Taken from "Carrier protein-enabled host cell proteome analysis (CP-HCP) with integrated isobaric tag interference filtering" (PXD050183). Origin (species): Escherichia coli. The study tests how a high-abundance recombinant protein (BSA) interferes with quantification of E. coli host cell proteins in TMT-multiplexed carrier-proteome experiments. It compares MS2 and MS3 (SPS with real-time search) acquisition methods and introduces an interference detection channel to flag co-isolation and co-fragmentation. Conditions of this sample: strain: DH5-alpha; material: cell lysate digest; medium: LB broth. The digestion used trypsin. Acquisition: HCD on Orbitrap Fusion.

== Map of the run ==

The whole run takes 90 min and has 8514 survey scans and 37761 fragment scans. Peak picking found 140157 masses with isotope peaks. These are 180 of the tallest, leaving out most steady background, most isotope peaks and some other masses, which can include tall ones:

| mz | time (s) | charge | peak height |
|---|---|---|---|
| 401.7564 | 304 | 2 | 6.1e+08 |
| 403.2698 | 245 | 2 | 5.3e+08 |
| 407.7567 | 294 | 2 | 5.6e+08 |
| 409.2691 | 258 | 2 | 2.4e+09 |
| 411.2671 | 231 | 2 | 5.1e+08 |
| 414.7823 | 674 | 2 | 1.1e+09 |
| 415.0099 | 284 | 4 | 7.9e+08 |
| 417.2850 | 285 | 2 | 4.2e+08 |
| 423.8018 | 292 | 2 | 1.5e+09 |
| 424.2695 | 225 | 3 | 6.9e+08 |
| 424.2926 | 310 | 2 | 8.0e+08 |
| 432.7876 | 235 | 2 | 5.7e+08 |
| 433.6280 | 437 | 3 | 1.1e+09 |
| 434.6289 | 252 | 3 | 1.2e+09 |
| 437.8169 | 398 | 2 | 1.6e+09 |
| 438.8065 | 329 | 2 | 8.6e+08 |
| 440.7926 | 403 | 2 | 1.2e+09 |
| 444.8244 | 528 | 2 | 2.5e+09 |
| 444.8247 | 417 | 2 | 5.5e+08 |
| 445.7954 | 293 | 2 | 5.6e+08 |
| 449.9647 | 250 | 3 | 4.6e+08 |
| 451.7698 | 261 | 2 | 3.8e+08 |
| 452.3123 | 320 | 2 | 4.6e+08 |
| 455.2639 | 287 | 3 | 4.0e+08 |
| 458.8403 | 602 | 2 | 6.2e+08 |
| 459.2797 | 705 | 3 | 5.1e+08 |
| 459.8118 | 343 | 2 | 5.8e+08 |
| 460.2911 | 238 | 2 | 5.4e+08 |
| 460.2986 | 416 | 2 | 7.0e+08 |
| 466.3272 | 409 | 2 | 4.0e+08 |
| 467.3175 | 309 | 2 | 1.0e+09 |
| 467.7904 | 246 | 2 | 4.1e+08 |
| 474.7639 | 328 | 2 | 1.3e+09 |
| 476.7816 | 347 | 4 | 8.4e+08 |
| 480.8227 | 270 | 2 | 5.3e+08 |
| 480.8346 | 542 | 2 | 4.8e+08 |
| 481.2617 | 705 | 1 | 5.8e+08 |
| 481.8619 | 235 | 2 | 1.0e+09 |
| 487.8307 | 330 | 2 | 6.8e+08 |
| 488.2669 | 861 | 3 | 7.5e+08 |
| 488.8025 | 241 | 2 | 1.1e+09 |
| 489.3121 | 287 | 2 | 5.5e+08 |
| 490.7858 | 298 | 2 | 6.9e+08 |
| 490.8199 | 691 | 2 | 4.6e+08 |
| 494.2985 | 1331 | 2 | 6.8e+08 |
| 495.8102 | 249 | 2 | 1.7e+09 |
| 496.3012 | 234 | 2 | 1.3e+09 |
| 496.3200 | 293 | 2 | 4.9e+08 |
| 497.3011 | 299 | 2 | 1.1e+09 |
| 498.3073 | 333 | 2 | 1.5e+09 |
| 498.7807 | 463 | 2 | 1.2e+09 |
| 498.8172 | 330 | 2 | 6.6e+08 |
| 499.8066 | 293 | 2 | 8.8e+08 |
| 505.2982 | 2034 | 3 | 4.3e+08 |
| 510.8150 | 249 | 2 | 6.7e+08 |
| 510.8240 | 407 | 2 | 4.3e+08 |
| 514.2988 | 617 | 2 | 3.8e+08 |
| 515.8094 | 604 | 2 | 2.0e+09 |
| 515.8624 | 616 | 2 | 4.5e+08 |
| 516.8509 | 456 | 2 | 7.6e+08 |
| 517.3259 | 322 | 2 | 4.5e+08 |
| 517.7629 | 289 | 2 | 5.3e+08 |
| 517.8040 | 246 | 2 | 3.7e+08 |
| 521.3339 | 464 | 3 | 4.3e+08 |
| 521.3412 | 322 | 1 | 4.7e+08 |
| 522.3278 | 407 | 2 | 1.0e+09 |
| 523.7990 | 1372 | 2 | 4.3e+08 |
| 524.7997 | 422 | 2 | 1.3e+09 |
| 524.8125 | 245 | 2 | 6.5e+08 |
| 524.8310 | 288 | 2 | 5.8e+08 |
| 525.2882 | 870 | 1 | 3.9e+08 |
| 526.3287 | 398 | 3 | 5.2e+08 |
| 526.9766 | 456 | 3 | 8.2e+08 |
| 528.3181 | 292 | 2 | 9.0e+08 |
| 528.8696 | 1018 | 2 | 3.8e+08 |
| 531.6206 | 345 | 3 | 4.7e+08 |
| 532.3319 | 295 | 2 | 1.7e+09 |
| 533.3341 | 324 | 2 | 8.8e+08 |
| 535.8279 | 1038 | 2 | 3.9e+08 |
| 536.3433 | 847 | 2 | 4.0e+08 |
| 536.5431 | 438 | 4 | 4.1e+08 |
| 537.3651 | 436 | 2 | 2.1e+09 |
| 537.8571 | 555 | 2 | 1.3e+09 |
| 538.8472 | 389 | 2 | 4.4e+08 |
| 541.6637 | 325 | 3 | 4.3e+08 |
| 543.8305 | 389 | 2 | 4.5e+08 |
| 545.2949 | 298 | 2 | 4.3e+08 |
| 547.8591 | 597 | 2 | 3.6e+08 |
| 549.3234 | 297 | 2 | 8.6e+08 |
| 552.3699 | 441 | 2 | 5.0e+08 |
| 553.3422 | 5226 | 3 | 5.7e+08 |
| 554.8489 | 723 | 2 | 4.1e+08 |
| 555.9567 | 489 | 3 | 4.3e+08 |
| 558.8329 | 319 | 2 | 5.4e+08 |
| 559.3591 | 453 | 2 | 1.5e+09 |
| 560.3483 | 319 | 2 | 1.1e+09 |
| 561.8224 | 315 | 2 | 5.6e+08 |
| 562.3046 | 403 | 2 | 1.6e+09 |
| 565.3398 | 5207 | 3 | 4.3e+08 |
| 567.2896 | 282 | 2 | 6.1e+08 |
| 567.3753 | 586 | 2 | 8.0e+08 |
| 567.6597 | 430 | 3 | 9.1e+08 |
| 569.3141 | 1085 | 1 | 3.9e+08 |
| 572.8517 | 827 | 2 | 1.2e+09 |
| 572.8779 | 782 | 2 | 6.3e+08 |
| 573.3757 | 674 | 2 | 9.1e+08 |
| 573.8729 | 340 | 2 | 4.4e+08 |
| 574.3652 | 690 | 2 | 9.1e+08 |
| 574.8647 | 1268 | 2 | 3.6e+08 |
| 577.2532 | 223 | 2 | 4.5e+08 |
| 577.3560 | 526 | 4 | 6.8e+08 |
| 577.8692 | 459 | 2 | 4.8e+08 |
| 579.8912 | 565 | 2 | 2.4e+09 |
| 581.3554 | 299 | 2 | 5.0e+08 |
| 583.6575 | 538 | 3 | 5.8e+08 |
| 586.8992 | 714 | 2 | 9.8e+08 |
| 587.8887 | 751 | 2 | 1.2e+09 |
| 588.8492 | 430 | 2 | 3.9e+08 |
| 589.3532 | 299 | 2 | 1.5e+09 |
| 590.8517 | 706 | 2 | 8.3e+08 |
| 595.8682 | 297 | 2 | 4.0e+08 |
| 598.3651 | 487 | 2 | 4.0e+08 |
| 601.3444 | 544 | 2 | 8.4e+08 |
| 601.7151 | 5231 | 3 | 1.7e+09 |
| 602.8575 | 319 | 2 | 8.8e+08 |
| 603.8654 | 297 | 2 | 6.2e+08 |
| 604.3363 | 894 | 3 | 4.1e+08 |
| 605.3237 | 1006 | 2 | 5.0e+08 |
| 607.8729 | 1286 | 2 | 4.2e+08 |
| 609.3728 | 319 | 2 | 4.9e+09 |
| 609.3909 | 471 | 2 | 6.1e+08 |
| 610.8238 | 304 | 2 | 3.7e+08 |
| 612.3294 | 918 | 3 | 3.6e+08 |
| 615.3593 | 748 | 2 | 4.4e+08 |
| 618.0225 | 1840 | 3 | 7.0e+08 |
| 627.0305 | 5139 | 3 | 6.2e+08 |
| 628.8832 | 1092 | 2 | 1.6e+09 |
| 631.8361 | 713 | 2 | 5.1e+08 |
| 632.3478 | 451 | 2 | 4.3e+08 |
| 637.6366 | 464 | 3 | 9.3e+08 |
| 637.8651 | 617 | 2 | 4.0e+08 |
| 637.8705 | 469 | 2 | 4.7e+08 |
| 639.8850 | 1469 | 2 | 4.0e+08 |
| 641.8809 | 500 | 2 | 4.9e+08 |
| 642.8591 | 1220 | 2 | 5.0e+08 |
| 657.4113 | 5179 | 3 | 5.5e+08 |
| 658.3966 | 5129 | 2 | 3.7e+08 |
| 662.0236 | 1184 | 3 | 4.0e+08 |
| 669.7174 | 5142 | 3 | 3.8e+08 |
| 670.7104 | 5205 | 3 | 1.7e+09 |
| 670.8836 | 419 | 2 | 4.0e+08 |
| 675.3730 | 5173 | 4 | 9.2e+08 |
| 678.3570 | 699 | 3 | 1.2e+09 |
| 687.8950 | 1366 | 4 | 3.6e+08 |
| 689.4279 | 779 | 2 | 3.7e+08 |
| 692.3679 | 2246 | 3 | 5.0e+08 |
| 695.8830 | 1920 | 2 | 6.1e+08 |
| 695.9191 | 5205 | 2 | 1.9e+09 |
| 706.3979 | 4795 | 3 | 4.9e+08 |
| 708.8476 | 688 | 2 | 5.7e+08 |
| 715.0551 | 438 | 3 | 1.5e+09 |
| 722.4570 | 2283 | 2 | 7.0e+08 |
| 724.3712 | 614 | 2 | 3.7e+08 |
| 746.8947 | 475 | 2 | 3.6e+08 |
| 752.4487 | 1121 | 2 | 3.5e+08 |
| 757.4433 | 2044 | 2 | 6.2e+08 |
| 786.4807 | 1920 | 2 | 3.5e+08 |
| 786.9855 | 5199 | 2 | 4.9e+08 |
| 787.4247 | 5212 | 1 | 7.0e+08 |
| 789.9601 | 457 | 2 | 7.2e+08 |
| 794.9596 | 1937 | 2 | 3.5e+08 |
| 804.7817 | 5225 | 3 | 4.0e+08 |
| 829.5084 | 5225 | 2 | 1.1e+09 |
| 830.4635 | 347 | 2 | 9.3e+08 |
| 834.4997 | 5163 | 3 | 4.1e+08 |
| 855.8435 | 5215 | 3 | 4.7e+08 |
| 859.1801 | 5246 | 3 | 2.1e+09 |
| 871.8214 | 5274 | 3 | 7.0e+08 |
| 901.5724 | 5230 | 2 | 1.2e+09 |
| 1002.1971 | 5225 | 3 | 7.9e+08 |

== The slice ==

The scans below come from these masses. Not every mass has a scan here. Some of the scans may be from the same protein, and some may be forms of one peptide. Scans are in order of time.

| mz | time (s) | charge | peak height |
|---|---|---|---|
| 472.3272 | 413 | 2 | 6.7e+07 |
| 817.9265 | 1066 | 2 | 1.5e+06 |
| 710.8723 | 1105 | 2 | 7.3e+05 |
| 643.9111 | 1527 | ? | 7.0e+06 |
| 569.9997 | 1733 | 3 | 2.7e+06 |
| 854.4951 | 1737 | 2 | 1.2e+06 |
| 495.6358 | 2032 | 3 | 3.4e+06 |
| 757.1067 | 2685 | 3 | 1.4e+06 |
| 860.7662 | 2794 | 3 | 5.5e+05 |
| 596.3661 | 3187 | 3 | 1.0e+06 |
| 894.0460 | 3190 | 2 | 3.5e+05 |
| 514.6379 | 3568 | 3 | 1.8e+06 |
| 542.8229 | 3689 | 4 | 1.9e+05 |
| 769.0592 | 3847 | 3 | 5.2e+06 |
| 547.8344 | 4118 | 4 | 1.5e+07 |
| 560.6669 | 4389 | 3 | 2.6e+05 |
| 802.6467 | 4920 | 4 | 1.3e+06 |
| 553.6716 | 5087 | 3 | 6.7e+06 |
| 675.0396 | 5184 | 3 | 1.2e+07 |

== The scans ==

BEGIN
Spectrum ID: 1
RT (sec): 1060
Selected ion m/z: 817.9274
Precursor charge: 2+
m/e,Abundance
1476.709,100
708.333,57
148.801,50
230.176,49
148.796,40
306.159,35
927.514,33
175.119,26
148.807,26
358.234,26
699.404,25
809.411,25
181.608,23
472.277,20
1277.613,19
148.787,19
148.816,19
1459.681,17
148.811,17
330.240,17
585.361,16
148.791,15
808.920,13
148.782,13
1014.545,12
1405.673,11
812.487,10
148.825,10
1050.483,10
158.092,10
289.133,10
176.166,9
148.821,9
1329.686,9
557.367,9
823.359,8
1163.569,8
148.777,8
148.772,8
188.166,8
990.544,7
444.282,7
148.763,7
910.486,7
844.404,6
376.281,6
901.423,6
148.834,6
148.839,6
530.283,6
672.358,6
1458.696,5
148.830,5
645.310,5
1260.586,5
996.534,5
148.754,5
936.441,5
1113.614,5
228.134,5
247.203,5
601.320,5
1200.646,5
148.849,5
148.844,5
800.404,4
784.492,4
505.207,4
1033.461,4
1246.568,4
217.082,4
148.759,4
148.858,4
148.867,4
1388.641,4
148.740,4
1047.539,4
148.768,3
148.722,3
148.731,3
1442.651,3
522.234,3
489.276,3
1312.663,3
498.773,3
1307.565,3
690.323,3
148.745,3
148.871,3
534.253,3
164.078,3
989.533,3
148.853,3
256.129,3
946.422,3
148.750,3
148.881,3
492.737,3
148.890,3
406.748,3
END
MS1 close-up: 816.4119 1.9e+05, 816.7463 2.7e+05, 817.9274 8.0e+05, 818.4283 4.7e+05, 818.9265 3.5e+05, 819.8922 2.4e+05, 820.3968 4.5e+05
Fragment ions:
158.092: y1-NH3
175.119: y1
217.082: internal SE
228.134: internal NL
289.133: y2-NH3
306.159: y2
330.240: a1
358.234: b1
444.282: a2
472.277: b2
505.207: y4-NH3
522.234: y4
557.367: a3
585.361: b3
690.323: y6-H2O
699.404: b4
708.333: y6
784.492: a5
808.920: parent-H2O^2+
809.411: parent-NH3^2+
812.487: b5
823.359: y7
910.486: b6-NH3
927.514: b6
936.441: y8
996.534: b7-H2O
1014.545: b7
1033.461: y9-NH3
1050.483: y9
1113.614: b8
1163.569: y10
1200.646: b9
1260.586: y11-NH3
1277.613: y11
1312.663: b10-NH3
1329.686: b10
Peptide call: (tmt)-QNLNIDSVSEMR
Certainty: confident
Other contenders: none
Source protein: NADH-quinone oxidoreductase subunit K (nuoK, P0AFE6)

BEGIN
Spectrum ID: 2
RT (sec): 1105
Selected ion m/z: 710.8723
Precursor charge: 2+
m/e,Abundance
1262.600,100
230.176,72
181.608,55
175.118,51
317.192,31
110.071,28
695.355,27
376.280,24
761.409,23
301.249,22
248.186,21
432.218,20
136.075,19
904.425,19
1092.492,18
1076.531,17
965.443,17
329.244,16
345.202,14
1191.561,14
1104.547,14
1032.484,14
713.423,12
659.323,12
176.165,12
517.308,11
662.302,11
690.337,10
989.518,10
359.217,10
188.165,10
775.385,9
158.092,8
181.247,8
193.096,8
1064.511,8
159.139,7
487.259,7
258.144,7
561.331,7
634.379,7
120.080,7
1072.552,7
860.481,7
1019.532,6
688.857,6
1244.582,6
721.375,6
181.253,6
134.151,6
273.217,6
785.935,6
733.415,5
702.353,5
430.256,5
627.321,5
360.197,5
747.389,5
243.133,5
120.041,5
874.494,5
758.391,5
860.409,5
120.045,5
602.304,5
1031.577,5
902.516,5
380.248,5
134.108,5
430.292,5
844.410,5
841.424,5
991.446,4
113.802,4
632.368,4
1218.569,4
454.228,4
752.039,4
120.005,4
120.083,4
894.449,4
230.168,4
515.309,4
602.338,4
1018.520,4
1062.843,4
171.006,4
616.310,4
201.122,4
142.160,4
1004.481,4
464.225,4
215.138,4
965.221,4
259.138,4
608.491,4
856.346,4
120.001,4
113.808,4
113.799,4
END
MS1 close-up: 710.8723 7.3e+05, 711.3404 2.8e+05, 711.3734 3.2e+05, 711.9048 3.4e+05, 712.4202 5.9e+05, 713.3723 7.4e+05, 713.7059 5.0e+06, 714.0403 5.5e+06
Fragment ions:
158.092: y1-NH3
175.118: y1
230.168: cleaved tag
301.249: a1
317.192: y3
329.244: b1
430.292: b2
432.218: y4
561.331: b3
632.368: b4
702.353: parent-NH3^2+
733.415: a5
761.409: b5
860.409: y8
874.494: b6
989.518: b7
991.446: y9
1092.492: y10
1104.547: b8
Peptide call: (tmt)-VTMAELDDAAR
Certainty: confident
Other contenders: none
Source protein: Periplasmic beta-glucosidase (bglX, P33363)

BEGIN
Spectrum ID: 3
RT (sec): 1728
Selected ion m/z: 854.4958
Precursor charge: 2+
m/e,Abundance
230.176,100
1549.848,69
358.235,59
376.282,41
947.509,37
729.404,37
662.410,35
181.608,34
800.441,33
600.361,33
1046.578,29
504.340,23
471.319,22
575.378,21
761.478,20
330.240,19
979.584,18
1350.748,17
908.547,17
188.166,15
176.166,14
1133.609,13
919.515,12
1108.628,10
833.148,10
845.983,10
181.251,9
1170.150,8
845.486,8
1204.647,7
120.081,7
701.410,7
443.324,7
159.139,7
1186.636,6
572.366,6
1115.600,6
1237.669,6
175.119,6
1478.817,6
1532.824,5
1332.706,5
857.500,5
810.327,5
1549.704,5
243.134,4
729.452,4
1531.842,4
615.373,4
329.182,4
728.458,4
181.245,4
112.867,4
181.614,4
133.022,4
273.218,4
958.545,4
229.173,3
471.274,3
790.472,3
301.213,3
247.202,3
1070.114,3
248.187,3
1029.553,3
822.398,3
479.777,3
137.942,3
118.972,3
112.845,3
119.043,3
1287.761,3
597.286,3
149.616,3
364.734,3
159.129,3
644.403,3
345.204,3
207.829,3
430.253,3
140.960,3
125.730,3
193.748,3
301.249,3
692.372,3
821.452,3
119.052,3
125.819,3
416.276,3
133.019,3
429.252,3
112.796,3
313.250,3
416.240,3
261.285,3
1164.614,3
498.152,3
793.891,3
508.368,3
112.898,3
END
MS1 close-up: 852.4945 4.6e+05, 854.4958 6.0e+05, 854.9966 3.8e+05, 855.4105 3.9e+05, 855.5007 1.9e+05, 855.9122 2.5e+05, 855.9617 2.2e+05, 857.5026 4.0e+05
Fragment ions:
120.081: immonium F
243.134: internal LE
330.240: a1
358.235: b1
376.282: y1
443.324: a2
471.319: b2
504.340: y2
572.366: a3
575.378: y3
600.361: b3
644.403: y4-H2O
662.410: y4
701.410: a4
729.404: b4
761.478: y5
800.441: b5
845.486: parent-H2O^2+
845.983: parent-NH3^2+
908.547: y6
919.515: a6
947.509: b6
979.584: y7
1029.553: b7-NH3
1046.578: b7
1108.628: y8
1115.600: b8-H2O
1133.609: b8
1186.636: b9-H2O
1204.647: b9
1237.669: y9
1332.706: b10
1350.748: y10
Peptide call: (tmt)-QLEEAFVSAQK(tmt)
Certainty: confident
Other contenders: none
Source protein: Tryptophan synthase beta chain (trpB, P0A879)

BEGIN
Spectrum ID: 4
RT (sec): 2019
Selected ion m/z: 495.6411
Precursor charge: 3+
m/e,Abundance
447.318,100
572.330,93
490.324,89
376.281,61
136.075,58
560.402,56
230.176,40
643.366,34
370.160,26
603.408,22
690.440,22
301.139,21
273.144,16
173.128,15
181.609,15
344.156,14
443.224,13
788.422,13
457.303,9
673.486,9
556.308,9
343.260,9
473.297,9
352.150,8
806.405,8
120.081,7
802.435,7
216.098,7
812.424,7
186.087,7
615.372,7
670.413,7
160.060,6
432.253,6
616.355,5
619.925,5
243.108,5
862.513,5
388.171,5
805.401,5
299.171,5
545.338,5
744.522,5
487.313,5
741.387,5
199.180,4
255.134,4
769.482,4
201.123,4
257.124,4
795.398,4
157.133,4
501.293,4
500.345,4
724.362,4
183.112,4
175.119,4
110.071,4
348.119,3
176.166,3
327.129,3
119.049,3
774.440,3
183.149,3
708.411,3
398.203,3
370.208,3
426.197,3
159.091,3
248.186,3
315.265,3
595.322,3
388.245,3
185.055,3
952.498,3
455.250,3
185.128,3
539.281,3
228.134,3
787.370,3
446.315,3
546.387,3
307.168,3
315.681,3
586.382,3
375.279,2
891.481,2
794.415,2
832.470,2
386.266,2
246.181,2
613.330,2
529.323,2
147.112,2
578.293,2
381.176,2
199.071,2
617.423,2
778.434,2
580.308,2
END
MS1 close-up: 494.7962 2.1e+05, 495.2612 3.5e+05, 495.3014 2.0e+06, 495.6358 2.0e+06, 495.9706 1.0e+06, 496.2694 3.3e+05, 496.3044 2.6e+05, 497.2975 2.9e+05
Fragment ions:
199.071: b2-NH3
216.098: b2
257.124: internal GQA
299.171: internal LGQ
327.129: b3-NH3
344.156: b3
370.208: internal LGQA
426.197: b4-NH3
443.224: b4
539.281: b5-NH3
556.308: b5
560.402: y3
595.322: b6-H2O
613.330: b6
673.486: y4
724.362: b7-NH3
741.387: b7
744.522: y5
794.415: b8-H2O
795.398: b8-NH3
812.424: b8
Peptide call: TNQVLGQALLAK(tmt)
Certainty: confident
Other contenders: none
Source protein: Tryptophan synthase beta chain (trpB, P0A879)

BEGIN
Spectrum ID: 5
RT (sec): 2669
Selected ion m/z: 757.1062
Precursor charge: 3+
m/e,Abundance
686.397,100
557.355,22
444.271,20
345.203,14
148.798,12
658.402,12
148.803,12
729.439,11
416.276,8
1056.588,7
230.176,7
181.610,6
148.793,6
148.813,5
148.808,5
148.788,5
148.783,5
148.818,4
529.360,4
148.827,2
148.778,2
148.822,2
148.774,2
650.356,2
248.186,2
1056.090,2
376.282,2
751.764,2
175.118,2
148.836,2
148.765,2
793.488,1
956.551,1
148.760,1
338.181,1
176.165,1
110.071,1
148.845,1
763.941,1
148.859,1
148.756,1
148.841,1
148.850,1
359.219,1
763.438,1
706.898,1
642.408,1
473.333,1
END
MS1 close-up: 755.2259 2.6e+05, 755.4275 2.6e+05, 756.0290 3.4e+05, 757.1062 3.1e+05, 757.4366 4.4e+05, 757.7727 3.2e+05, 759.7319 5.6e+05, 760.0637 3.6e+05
Fragment ions:
175.118: y1
359.219: b1
650.356: b7^2+
706.898: b8^2+
763.438: b9^2+
763.941: b9^2+ iso1
Peptide call: (tmt)-ENPDK(tmt)EQLLVVNLSGR
Certainty: fairly confident
Other contenders: none
Source protein: Tryptophan synthase beta chain (trpB, P0A879)

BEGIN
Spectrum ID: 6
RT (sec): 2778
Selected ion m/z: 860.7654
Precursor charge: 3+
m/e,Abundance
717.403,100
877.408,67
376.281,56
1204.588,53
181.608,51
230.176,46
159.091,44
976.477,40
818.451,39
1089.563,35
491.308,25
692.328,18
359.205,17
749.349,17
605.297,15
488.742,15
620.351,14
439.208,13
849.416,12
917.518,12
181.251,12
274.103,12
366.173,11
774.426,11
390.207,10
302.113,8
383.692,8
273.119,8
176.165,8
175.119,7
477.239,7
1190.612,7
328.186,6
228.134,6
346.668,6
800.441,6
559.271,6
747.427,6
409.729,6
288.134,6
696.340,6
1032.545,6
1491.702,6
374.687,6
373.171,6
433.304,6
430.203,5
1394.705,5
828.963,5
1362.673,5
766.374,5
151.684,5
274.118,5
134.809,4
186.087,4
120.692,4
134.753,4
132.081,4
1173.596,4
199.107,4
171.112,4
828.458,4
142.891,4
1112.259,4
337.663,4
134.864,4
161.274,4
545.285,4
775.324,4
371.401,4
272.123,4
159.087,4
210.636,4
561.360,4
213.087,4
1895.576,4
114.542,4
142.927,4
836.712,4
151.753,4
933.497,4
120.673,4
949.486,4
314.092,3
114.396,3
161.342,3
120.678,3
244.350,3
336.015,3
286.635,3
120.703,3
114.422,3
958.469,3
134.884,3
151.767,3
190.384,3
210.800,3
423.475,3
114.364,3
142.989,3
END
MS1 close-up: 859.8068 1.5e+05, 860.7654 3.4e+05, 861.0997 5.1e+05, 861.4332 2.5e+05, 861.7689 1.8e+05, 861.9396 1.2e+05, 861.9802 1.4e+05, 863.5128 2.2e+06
Fragment ions:
159.091: immonium W
171.112: internal TP-CO
186.087: internal GQ
199.107: internal TP
228.134: internal QV
272.123: internal GDV
273.119: internal QSG
274.103: internal TGD
274.118: internal DW-CO
288.134: internal WT
302.113: internal DW
328.186: internal VLD
359.205: y4^2+
373.171: internal TGDV
376.281: y1
390.207: b1
409.729: y5^2+
477.239: b2
491.308: y2
545.285: y8^2+
605.297: b3
620.351: y3
692.328: b4
717.403: y4
749.349: b5
800.441: y5-H2O
818.451: y5
849.416: a6
877.408: b6
917.518: y6
958.469: b7-H2O
976.477: b7
1032.545: y7
1089.563: b8
1173.596: y9-NH3
1190.612: y9
1204.588: b9
1491.702: b11
Peptide call: (tmt)-C(cam)SQSGQVLDWTGDVTPEDK(tmt)
Certainty: confident
Other contenders: none
Source protein: NAD-dependent protein deacylase (cobB, Q8X8E0)

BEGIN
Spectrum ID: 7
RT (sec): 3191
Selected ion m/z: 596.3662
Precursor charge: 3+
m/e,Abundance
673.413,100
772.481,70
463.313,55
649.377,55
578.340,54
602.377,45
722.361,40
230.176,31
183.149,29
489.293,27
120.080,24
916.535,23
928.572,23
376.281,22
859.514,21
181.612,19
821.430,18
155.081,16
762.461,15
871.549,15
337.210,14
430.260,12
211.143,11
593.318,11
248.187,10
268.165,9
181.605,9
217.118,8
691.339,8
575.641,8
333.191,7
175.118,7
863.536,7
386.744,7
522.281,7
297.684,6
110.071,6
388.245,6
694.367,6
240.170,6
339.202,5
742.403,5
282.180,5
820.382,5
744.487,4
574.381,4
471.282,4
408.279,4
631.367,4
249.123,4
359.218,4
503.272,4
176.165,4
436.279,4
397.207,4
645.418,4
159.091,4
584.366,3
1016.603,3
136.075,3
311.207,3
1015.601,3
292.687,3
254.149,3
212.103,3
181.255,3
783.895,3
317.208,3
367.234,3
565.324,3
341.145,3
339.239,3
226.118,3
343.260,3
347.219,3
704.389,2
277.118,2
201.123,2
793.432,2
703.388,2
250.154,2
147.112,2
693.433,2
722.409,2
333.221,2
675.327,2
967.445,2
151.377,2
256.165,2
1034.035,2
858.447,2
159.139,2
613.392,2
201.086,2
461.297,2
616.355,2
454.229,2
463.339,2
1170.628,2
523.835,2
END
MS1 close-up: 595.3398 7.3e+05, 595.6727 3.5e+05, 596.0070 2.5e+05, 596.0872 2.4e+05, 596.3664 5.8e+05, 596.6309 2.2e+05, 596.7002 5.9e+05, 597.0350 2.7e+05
Fragment ions:
155.081: internal GP
183.149: internal PL-CO
211.143: internal PL
256.165: internal VVG
268.165: internal GPL
317.208: b1
367.234: internal VGPL
376.281: y1
388.245: b2
430.260: y6^2+
461.297: a3
463.313: y2
471.282: b3-H2O
489.293: b3
574.381: a4
578.340: y3
584.366: b4-H2O
602.377: b4
631.367: y4-H2O
645.418: a5
649.377: y4
673.413: b5
744.487: a6
762.461: y5
772.481: b6
859.514: y6
871.549: b7
916.535: y7
928.572: b8
1015.601: y8
1016.603: y8 iso1
Peptide call: (tmt)-SATIAVVGPLADSK(tmt)
Certainty: confident
Other contenders: none
Source protein: Periplasmic beta-glucosidase (bglX, P33363)

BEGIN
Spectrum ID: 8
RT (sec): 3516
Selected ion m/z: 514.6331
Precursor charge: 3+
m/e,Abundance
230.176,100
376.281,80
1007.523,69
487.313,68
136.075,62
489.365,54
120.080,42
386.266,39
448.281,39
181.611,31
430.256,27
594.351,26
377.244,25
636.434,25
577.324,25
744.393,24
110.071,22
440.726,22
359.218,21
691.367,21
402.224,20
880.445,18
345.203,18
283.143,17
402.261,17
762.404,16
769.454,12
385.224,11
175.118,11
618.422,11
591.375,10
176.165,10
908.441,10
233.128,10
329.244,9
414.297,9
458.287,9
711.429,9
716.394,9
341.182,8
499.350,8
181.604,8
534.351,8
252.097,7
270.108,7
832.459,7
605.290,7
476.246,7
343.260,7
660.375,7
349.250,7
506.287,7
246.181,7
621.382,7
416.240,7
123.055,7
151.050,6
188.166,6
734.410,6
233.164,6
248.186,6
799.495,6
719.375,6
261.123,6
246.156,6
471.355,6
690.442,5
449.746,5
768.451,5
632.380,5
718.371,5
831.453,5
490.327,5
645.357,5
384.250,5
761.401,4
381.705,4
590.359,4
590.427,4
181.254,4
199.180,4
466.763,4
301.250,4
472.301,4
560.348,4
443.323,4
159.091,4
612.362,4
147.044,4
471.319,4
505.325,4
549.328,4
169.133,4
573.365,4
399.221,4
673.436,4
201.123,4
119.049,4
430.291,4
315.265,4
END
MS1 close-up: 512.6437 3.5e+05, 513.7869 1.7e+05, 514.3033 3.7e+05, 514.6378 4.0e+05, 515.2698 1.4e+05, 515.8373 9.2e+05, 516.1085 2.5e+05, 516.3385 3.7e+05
Fragment ions:
175.118: y1
246.156: y2
345.203: b1
402.224: b2
416.240: y7^2+
476.246: y4
487.313: a3
594.351: b4-H2O
605.290: y5
612.362: b4
711.429: b5
718.371: y6
831.453: y7
Peptide call: (tmt)-DGIPVLLETEAR
Certainty: leaning
Other contenders: (tmt)-DLPGVRYHTVR, doubtful
The fragments do not clearly separate these candidates.
Source protein: UPF0434 protein YcaR (ycaR, P0AAZ9), if the peptide is right

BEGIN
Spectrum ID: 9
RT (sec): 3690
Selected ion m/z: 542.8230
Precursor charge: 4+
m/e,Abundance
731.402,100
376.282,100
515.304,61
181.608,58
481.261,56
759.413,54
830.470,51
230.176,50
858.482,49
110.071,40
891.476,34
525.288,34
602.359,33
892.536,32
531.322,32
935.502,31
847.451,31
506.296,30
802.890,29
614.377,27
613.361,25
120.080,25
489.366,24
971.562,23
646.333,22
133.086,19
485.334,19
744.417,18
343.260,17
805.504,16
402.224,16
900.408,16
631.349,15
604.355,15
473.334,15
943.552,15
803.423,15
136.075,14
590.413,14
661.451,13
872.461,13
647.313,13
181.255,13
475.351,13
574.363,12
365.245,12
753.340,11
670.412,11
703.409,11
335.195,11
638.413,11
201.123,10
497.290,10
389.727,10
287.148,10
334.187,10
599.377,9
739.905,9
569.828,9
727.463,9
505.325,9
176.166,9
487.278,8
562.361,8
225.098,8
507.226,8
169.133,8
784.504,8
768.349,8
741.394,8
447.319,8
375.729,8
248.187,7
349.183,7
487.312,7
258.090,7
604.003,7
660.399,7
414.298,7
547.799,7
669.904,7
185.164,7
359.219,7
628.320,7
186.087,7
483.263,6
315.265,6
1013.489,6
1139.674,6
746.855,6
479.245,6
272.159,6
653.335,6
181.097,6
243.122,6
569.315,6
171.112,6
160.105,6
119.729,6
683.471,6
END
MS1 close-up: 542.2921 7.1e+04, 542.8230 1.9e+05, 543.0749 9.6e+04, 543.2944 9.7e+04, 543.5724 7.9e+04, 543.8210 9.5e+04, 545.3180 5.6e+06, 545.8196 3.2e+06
Fragment ions:
110.071: immonium H
315.265: a1
343.260: b1
376.282: y1
489.366: y2
506.296: y8-H2O^2+
515.304: y8^2+
531.322: b3
574.363: a4
590.413: y3
602.359: b4
604.355: y10-H2O^2+
613.361: y10^2+
661.451: y4
669.904: y11^2+
703.409: a5
731.402: b5
805.504: y6
830.470: b6
892.536: y7
943.552: b7
1139.674: b9
Peptide call: (tmt)-LMGAEVIPVHSGSATLK(tmt)
Certainty: confident
Other contenders: none
Source protein: Tryptophan synthase beta chain (trpB, P0A879)

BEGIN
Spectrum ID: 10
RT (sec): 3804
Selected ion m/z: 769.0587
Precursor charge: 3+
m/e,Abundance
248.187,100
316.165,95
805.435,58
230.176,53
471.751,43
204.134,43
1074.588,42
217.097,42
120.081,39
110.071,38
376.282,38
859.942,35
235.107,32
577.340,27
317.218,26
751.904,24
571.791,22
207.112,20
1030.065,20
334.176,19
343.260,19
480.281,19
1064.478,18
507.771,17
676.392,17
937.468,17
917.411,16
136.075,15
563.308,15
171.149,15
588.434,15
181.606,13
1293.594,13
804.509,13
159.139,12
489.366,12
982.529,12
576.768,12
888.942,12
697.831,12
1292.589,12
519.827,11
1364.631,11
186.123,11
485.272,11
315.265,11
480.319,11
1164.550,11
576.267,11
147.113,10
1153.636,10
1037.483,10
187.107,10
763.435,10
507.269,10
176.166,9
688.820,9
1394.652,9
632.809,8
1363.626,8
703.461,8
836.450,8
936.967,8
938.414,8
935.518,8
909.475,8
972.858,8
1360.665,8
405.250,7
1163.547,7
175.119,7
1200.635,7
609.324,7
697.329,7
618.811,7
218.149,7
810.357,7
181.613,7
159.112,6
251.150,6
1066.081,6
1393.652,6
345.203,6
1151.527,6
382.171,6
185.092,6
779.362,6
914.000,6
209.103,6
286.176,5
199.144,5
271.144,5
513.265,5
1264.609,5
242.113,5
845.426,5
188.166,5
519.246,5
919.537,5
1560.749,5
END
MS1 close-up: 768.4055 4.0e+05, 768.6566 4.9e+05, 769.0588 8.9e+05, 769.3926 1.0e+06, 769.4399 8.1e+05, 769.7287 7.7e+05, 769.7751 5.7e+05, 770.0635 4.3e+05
Fragment ions:
110.071: immonium H
120.081: immonium F
136.075: immonium Y
175.119: y1
345.203: b1
471.751: b6^2+
507.269: b7^2+
563.308: b3
571.791: b8^2+
676.392: b4
805.435: b5
917.411: y8
1064.478: y9
1163.547: y10
1164.550: y10 iso1
1292.589: y11
1293.594: y11 iso1
1363.626: y12
1364.631: y12 iso1
Peptide call: (tmt)-DAFLEHAEVFGNYYGTSR
Certainty: fairly confident
Other contenders: none
Source protein: Guanylate kinase (gmk, Q8XD88)

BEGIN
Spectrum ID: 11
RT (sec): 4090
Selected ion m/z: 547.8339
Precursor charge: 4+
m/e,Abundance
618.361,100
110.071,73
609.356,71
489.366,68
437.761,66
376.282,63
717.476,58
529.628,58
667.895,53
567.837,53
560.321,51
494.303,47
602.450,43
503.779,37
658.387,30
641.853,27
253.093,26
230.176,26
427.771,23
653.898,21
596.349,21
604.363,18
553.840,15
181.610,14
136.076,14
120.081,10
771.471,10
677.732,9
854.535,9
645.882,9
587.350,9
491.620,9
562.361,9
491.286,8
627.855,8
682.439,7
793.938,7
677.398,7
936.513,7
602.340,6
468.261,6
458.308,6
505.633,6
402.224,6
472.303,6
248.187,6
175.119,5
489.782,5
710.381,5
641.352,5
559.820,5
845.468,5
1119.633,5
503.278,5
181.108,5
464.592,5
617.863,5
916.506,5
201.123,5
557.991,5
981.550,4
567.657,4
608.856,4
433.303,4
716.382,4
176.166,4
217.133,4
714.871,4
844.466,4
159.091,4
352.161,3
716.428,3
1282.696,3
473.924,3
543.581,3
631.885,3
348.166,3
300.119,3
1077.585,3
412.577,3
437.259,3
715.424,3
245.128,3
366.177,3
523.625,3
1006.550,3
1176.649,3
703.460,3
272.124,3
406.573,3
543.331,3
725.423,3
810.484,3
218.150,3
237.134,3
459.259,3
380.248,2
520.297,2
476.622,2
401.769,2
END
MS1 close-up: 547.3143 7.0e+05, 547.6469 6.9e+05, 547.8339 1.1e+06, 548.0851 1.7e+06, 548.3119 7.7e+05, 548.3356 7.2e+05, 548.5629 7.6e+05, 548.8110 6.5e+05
Fragment ions:
110.071: immonium H
120.081: immonium F
201.123: internal TV
376.282: y1
380.248: b3^2+
402.224: b2
427.771: y5^2+
437.761: b4^2+
489.366: y2
491.286: b9^3+
491.620: b9^3+ iso1
494.303: b5^2+
529.628: b10^3+
543.331: parent-H2O^4+
543.581: parent-NH3^4+
567.837: b6^2+
602.450: y3
609.356: b7-H2O^2+
618.361: b7^2+
667.895: b8^2+
715.424: y10^2+
717.476: y4
793.938: b10^2+
854.535: y5
Peptide call: (tmt)-GDK(tmt)DIFTVHDILK(tmt)
Certainty: confident
Other contenders: none
Source protein: Tryptophan synthase beta chain (trpB, P0A879)

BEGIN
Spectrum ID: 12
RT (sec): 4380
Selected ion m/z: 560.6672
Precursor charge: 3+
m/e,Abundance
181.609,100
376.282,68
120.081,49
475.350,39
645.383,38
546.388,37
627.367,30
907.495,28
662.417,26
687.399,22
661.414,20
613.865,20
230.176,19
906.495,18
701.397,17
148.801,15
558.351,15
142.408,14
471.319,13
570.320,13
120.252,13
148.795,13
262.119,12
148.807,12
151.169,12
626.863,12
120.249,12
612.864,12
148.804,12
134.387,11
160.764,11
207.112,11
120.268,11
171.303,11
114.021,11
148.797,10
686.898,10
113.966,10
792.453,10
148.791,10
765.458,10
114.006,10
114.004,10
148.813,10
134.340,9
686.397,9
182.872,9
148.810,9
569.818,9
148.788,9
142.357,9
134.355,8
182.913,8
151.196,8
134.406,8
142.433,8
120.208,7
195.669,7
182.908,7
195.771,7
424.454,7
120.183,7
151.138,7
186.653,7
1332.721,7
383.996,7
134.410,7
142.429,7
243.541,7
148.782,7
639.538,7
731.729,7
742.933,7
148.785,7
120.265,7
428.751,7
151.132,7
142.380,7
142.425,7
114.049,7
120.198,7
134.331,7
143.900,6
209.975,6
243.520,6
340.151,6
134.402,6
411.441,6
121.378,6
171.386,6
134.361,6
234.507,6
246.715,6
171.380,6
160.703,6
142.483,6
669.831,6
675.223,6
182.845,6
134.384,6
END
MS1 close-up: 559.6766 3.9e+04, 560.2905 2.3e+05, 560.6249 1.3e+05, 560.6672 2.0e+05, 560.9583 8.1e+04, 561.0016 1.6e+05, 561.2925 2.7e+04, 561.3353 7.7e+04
Fragment ions:
120.081: immonium F
376.282: y1
471.319: b3
475.350: y2
546.388: y3
558.351: b4
627.367: b5-H2O
645.383: b5
661.414: y4
792.453: b6
906.495: b7
Peptide call: (tmt)-GLASSFNLDAVK(tmt)
Certainty: confident
Other contenders: none
Source protein: Periplasmic beta-glucosidase (bglX, P33363)

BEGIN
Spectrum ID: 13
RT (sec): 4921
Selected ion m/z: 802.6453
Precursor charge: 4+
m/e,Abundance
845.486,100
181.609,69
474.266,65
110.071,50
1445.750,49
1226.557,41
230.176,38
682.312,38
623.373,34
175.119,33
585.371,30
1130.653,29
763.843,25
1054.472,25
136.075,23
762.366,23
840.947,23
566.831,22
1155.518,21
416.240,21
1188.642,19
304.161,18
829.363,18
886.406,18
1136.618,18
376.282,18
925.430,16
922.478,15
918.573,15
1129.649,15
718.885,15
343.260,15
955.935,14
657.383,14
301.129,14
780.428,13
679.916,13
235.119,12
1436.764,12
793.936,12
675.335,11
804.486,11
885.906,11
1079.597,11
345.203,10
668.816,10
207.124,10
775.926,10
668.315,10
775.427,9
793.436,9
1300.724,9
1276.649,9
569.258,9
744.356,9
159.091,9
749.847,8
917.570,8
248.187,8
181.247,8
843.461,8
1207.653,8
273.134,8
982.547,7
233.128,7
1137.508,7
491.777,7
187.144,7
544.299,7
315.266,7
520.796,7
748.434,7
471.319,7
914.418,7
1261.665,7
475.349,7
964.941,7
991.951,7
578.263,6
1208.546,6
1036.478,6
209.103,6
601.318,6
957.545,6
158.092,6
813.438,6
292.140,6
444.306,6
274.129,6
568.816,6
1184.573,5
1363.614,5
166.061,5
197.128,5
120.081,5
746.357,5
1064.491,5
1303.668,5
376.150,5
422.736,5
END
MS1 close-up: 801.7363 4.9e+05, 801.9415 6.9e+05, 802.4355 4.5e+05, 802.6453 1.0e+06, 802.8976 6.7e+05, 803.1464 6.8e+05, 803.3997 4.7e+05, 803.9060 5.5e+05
Fragment ions:
110.071: immonium H
136.075: immonium Y
158.092: y1-NH3
159.091: immonium W
175.119: y1
207.124: internal PH-CO
209.103: internal AH
235.119: internal PH
273.134: internal HY-CO
292.140: internal GPH
301.129: internal HY
345.203: b1
491.777: y8^2+
568.816: y10^2+
585.371: y5
675.335: b4
682.312: b10^2+
718.885: y14^2+
744.356: b5-H2O
748.434: y6
762.366: b5
763.843: b11^2+
775.427: y15^2+
775.926: y15^2+ iso1
829.363: b12^2+
840.947: y16^2+
845.486: y7
885.906: b13^2+
886.406: b13^2+ iso1
914.418: b14^2+
922.478: y17^2+
925.430: b6
955.935: b15-H2O^2+
964.941: b15^2+
982.547: y8
1036.478: b7-H2O
1054.472: b7
1064.491: b18^2+
1079.597: y9
1136.618: y10
1137.508: b8-H2O
1155.518: b8
1207.653: y11
1208.546: b9-H2O
1226.557: b9
1261.665: y12-NH3
1363.614: b10
1436.764: y14
Peptide call: (tmt)-DWSGSYETAHYMLGTAAGPHPYPTIVR via the M+1 peak
Certainty: confident
Other contenders: none
Source protein: Tryptophan synthase beta chain (trpB, P0A879)

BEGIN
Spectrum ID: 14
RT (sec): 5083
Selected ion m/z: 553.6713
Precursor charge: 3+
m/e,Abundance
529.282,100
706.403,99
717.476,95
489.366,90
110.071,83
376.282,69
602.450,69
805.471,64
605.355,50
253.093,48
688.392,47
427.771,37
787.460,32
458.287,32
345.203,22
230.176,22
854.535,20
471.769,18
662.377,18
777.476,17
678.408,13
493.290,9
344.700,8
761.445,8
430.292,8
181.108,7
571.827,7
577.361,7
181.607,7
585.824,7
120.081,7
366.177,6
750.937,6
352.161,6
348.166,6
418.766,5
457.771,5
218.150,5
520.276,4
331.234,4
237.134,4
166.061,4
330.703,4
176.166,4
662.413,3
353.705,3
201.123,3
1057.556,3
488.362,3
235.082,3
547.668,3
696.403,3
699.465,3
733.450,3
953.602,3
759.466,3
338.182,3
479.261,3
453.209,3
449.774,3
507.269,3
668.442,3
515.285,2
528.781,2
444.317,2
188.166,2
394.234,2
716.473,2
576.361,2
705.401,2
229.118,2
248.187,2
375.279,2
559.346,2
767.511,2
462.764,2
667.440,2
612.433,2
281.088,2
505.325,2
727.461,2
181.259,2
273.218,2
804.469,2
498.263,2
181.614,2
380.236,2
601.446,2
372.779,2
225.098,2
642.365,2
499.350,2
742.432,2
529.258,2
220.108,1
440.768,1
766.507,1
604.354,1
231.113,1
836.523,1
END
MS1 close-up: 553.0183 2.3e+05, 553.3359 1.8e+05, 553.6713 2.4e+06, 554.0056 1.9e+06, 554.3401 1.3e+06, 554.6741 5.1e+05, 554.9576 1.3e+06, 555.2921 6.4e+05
Relative to scan 11, the neutral mass is about 529.31 Da lighter. Recurring here: that scan's y1, y2, y3, y4, y5 and y5^2+. Shifted by that mass, divided by the ion's charge: that scan's b10^2+ to 529.282 (b7^2+ here).
Fragment ions:
110.071: immonium H
120.081: immonium F
201.123: internal TV
225.098: internal HD-CO
229.118: internal DI
237.134: internal VH
253.093: internal HD
338.182: internal TVH
345.203: b1
352.161: internal VHD
366.177: internal HDI
376.282: y1
418.766: y5-H2O^2+
427.771: y5^2+
430.292: a2
453.209: internal TVHD
458.287: b2
462.764: b6-H2O^2+
471.769: b6^2+
479.261: internal HDIL
489.366: y2
520.276: b7-H2O^2+
529.282: b7^2+
547.668: parent-H2O^3+
577.361: a3
585.824: b8^2+
602.450: y3
605.355: b3
642.365: b9^2+
678.408: a4
688.392: b4-H2O
699.465: y4-H2O
706.403: b4
717.476: y4
777.476: a5
787.460: b5-H2O
805.471: b5
836.523: y5-H2O
854.535: y5
953.602: y6
1057.556: b7
Peptide call: (tmt)-DIFTVHDILK(tmt)
Certainty: confident
Other contenders: none
Source protein: Tryptophan synthase beta chain (trpB, P0A879)

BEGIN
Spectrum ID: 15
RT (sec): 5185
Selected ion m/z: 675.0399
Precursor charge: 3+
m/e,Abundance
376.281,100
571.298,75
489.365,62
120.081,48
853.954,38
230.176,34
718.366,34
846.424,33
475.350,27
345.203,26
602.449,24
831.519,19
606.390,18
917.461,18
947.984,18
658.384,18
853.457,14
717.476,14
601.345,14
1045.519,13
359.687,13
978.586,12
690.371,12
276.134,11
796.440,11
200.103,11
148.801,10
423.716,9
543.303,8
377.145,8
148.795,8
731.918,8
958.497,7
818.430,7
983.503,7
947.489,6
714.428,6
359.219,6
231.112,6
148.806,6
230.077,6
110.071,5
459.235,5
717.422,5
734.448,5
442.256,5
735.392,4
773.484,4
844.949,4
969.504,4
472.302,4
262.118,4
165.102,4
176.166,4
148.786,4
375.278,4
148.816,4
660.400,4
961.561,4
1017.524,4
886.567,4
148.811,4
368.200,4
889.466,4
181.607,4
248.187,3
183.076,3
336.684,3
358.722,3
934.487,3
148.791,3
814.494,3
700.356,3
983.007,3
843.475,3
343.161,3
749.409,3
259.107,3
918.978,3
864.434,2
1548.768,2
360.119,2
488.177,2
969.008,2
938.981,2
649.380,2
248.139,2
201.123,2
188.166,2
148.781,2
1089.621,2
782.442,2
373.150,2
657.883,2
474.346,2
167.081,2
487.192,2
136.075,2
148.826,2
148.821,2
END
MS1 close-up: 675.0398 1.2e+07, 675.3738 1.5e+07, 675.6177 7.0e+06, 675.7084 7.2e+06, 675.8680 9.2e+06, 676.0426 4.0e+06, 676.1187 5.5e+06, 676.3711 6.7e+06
Fragment ions:
120.081: immonium F
200.103: internal QA
230.077: internal ND
248.139: internal FQ-CO
262.118: internal FN
276.134: internal FQ
343.161: internal NDL
345.203: b1
376.281: y1
442.256: b2
489.365: y2
543.303: a3
571.298: b3
602.449: y3
690.371: a4
700.356: b4-H2O
717.476: y4
718.366: b4
814.494: y5-NH3
818.430: a5
831.519: y5
846.424: b5
889.466: a6
917.461: b6
961.561: y6-NH3
978.586: y6
1017.524: a7
1045.519: b7
1089.621: y7-NH3
Peptide call: (tmt)-DPEFQAQFNDLLK(tmt)
Certainty: confident
Other contenders: none
Source protein: Tryptophan synthase beta chain (trpB, P0A879)

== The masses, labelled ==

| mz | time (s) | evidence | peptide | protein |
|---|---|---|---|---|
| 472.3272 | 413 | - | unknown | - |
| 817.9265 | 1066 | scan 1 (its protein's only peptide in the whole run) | (tmt)-QNLNIDSVSEMR | nuoK (rests on one peptide) |
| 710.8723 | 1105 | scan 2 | (tmt)-VTMAELDDAAR | bglX |
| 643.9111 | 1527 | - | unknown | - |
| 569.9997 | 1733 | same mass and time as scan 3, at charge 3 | (tmt)-QLEEAFVSAQK(tmt) | trpB |
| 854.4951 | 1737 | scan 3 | (tmt)-QLEEAFVSAQK(tmt) | trpB |
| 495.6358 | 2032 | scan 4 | TNQVLGQALLAK(tmt) | trpB |
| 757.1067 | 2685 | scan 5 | (tmt)-ENPDK(tmt)EQLLVVNLSGR | trpB |
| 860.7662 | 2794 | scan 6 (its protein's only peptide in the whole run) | (tmt)-C(cam)SQSGQVLDWTGDVTPEDK(tmt) | cobB (rests on one peptide) |
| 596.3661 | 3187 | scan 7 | (tmt)-SATIAVVGPLADSK(tmt) | bglX |
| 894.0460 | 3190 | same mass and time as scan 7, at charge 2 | (tmt)-SATIAVVGPLADSK(tmt) | bglX |
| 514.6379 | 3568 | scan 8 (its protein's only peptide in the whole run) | (tmt)-DGIPVLLETEAR (uncertain) | ycaR, if the peptide is right (rests on one peptide) |
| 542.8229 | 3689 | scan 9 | (tmt)-LMGAEVIPVHSGSATLK(tmt) | trpB |
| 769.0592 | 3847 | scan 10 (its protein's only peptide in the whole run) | (tmt)-DAFLEHAEVFGNYYGTSR | gmk (rests on one peptide) |
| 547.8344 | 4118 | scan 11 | (tmt)-GDK(tmt)DIFTVHDILK(tmt) | trpB |
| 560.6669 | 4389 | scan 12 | (tmt)-GLASSFNLDAVK(tmt) | bglX |
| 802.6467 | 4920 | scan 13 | (tmt)-DWSGSYETAHYMLGTAAGPHPYPTIVR via the M+1 peak | trpB |
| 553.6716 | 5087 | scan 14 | (tmt)-DIFTVHDILK(tmt) | trpB |
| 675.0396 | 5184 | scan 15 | (tmt)-DPEFQAQFNDLLK(tmt) | trpB |

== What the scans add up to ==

- Scans 2, 7 and 12: 3 peptides of Periplasmic beta-glucosidase (bglX, P33363). These scans cover residues 125-136, 337-347 and 410-423 of its 765 residues.
- Scans 3, 4, 5, 9, 11, 13, 14 and 15: 8 peptides of Tryptophan synthase beta chain (trpB, P0A879). These scans cover residues 27-50, 88-99, 151-167, 176-202 and 364-392 of its 397 residues.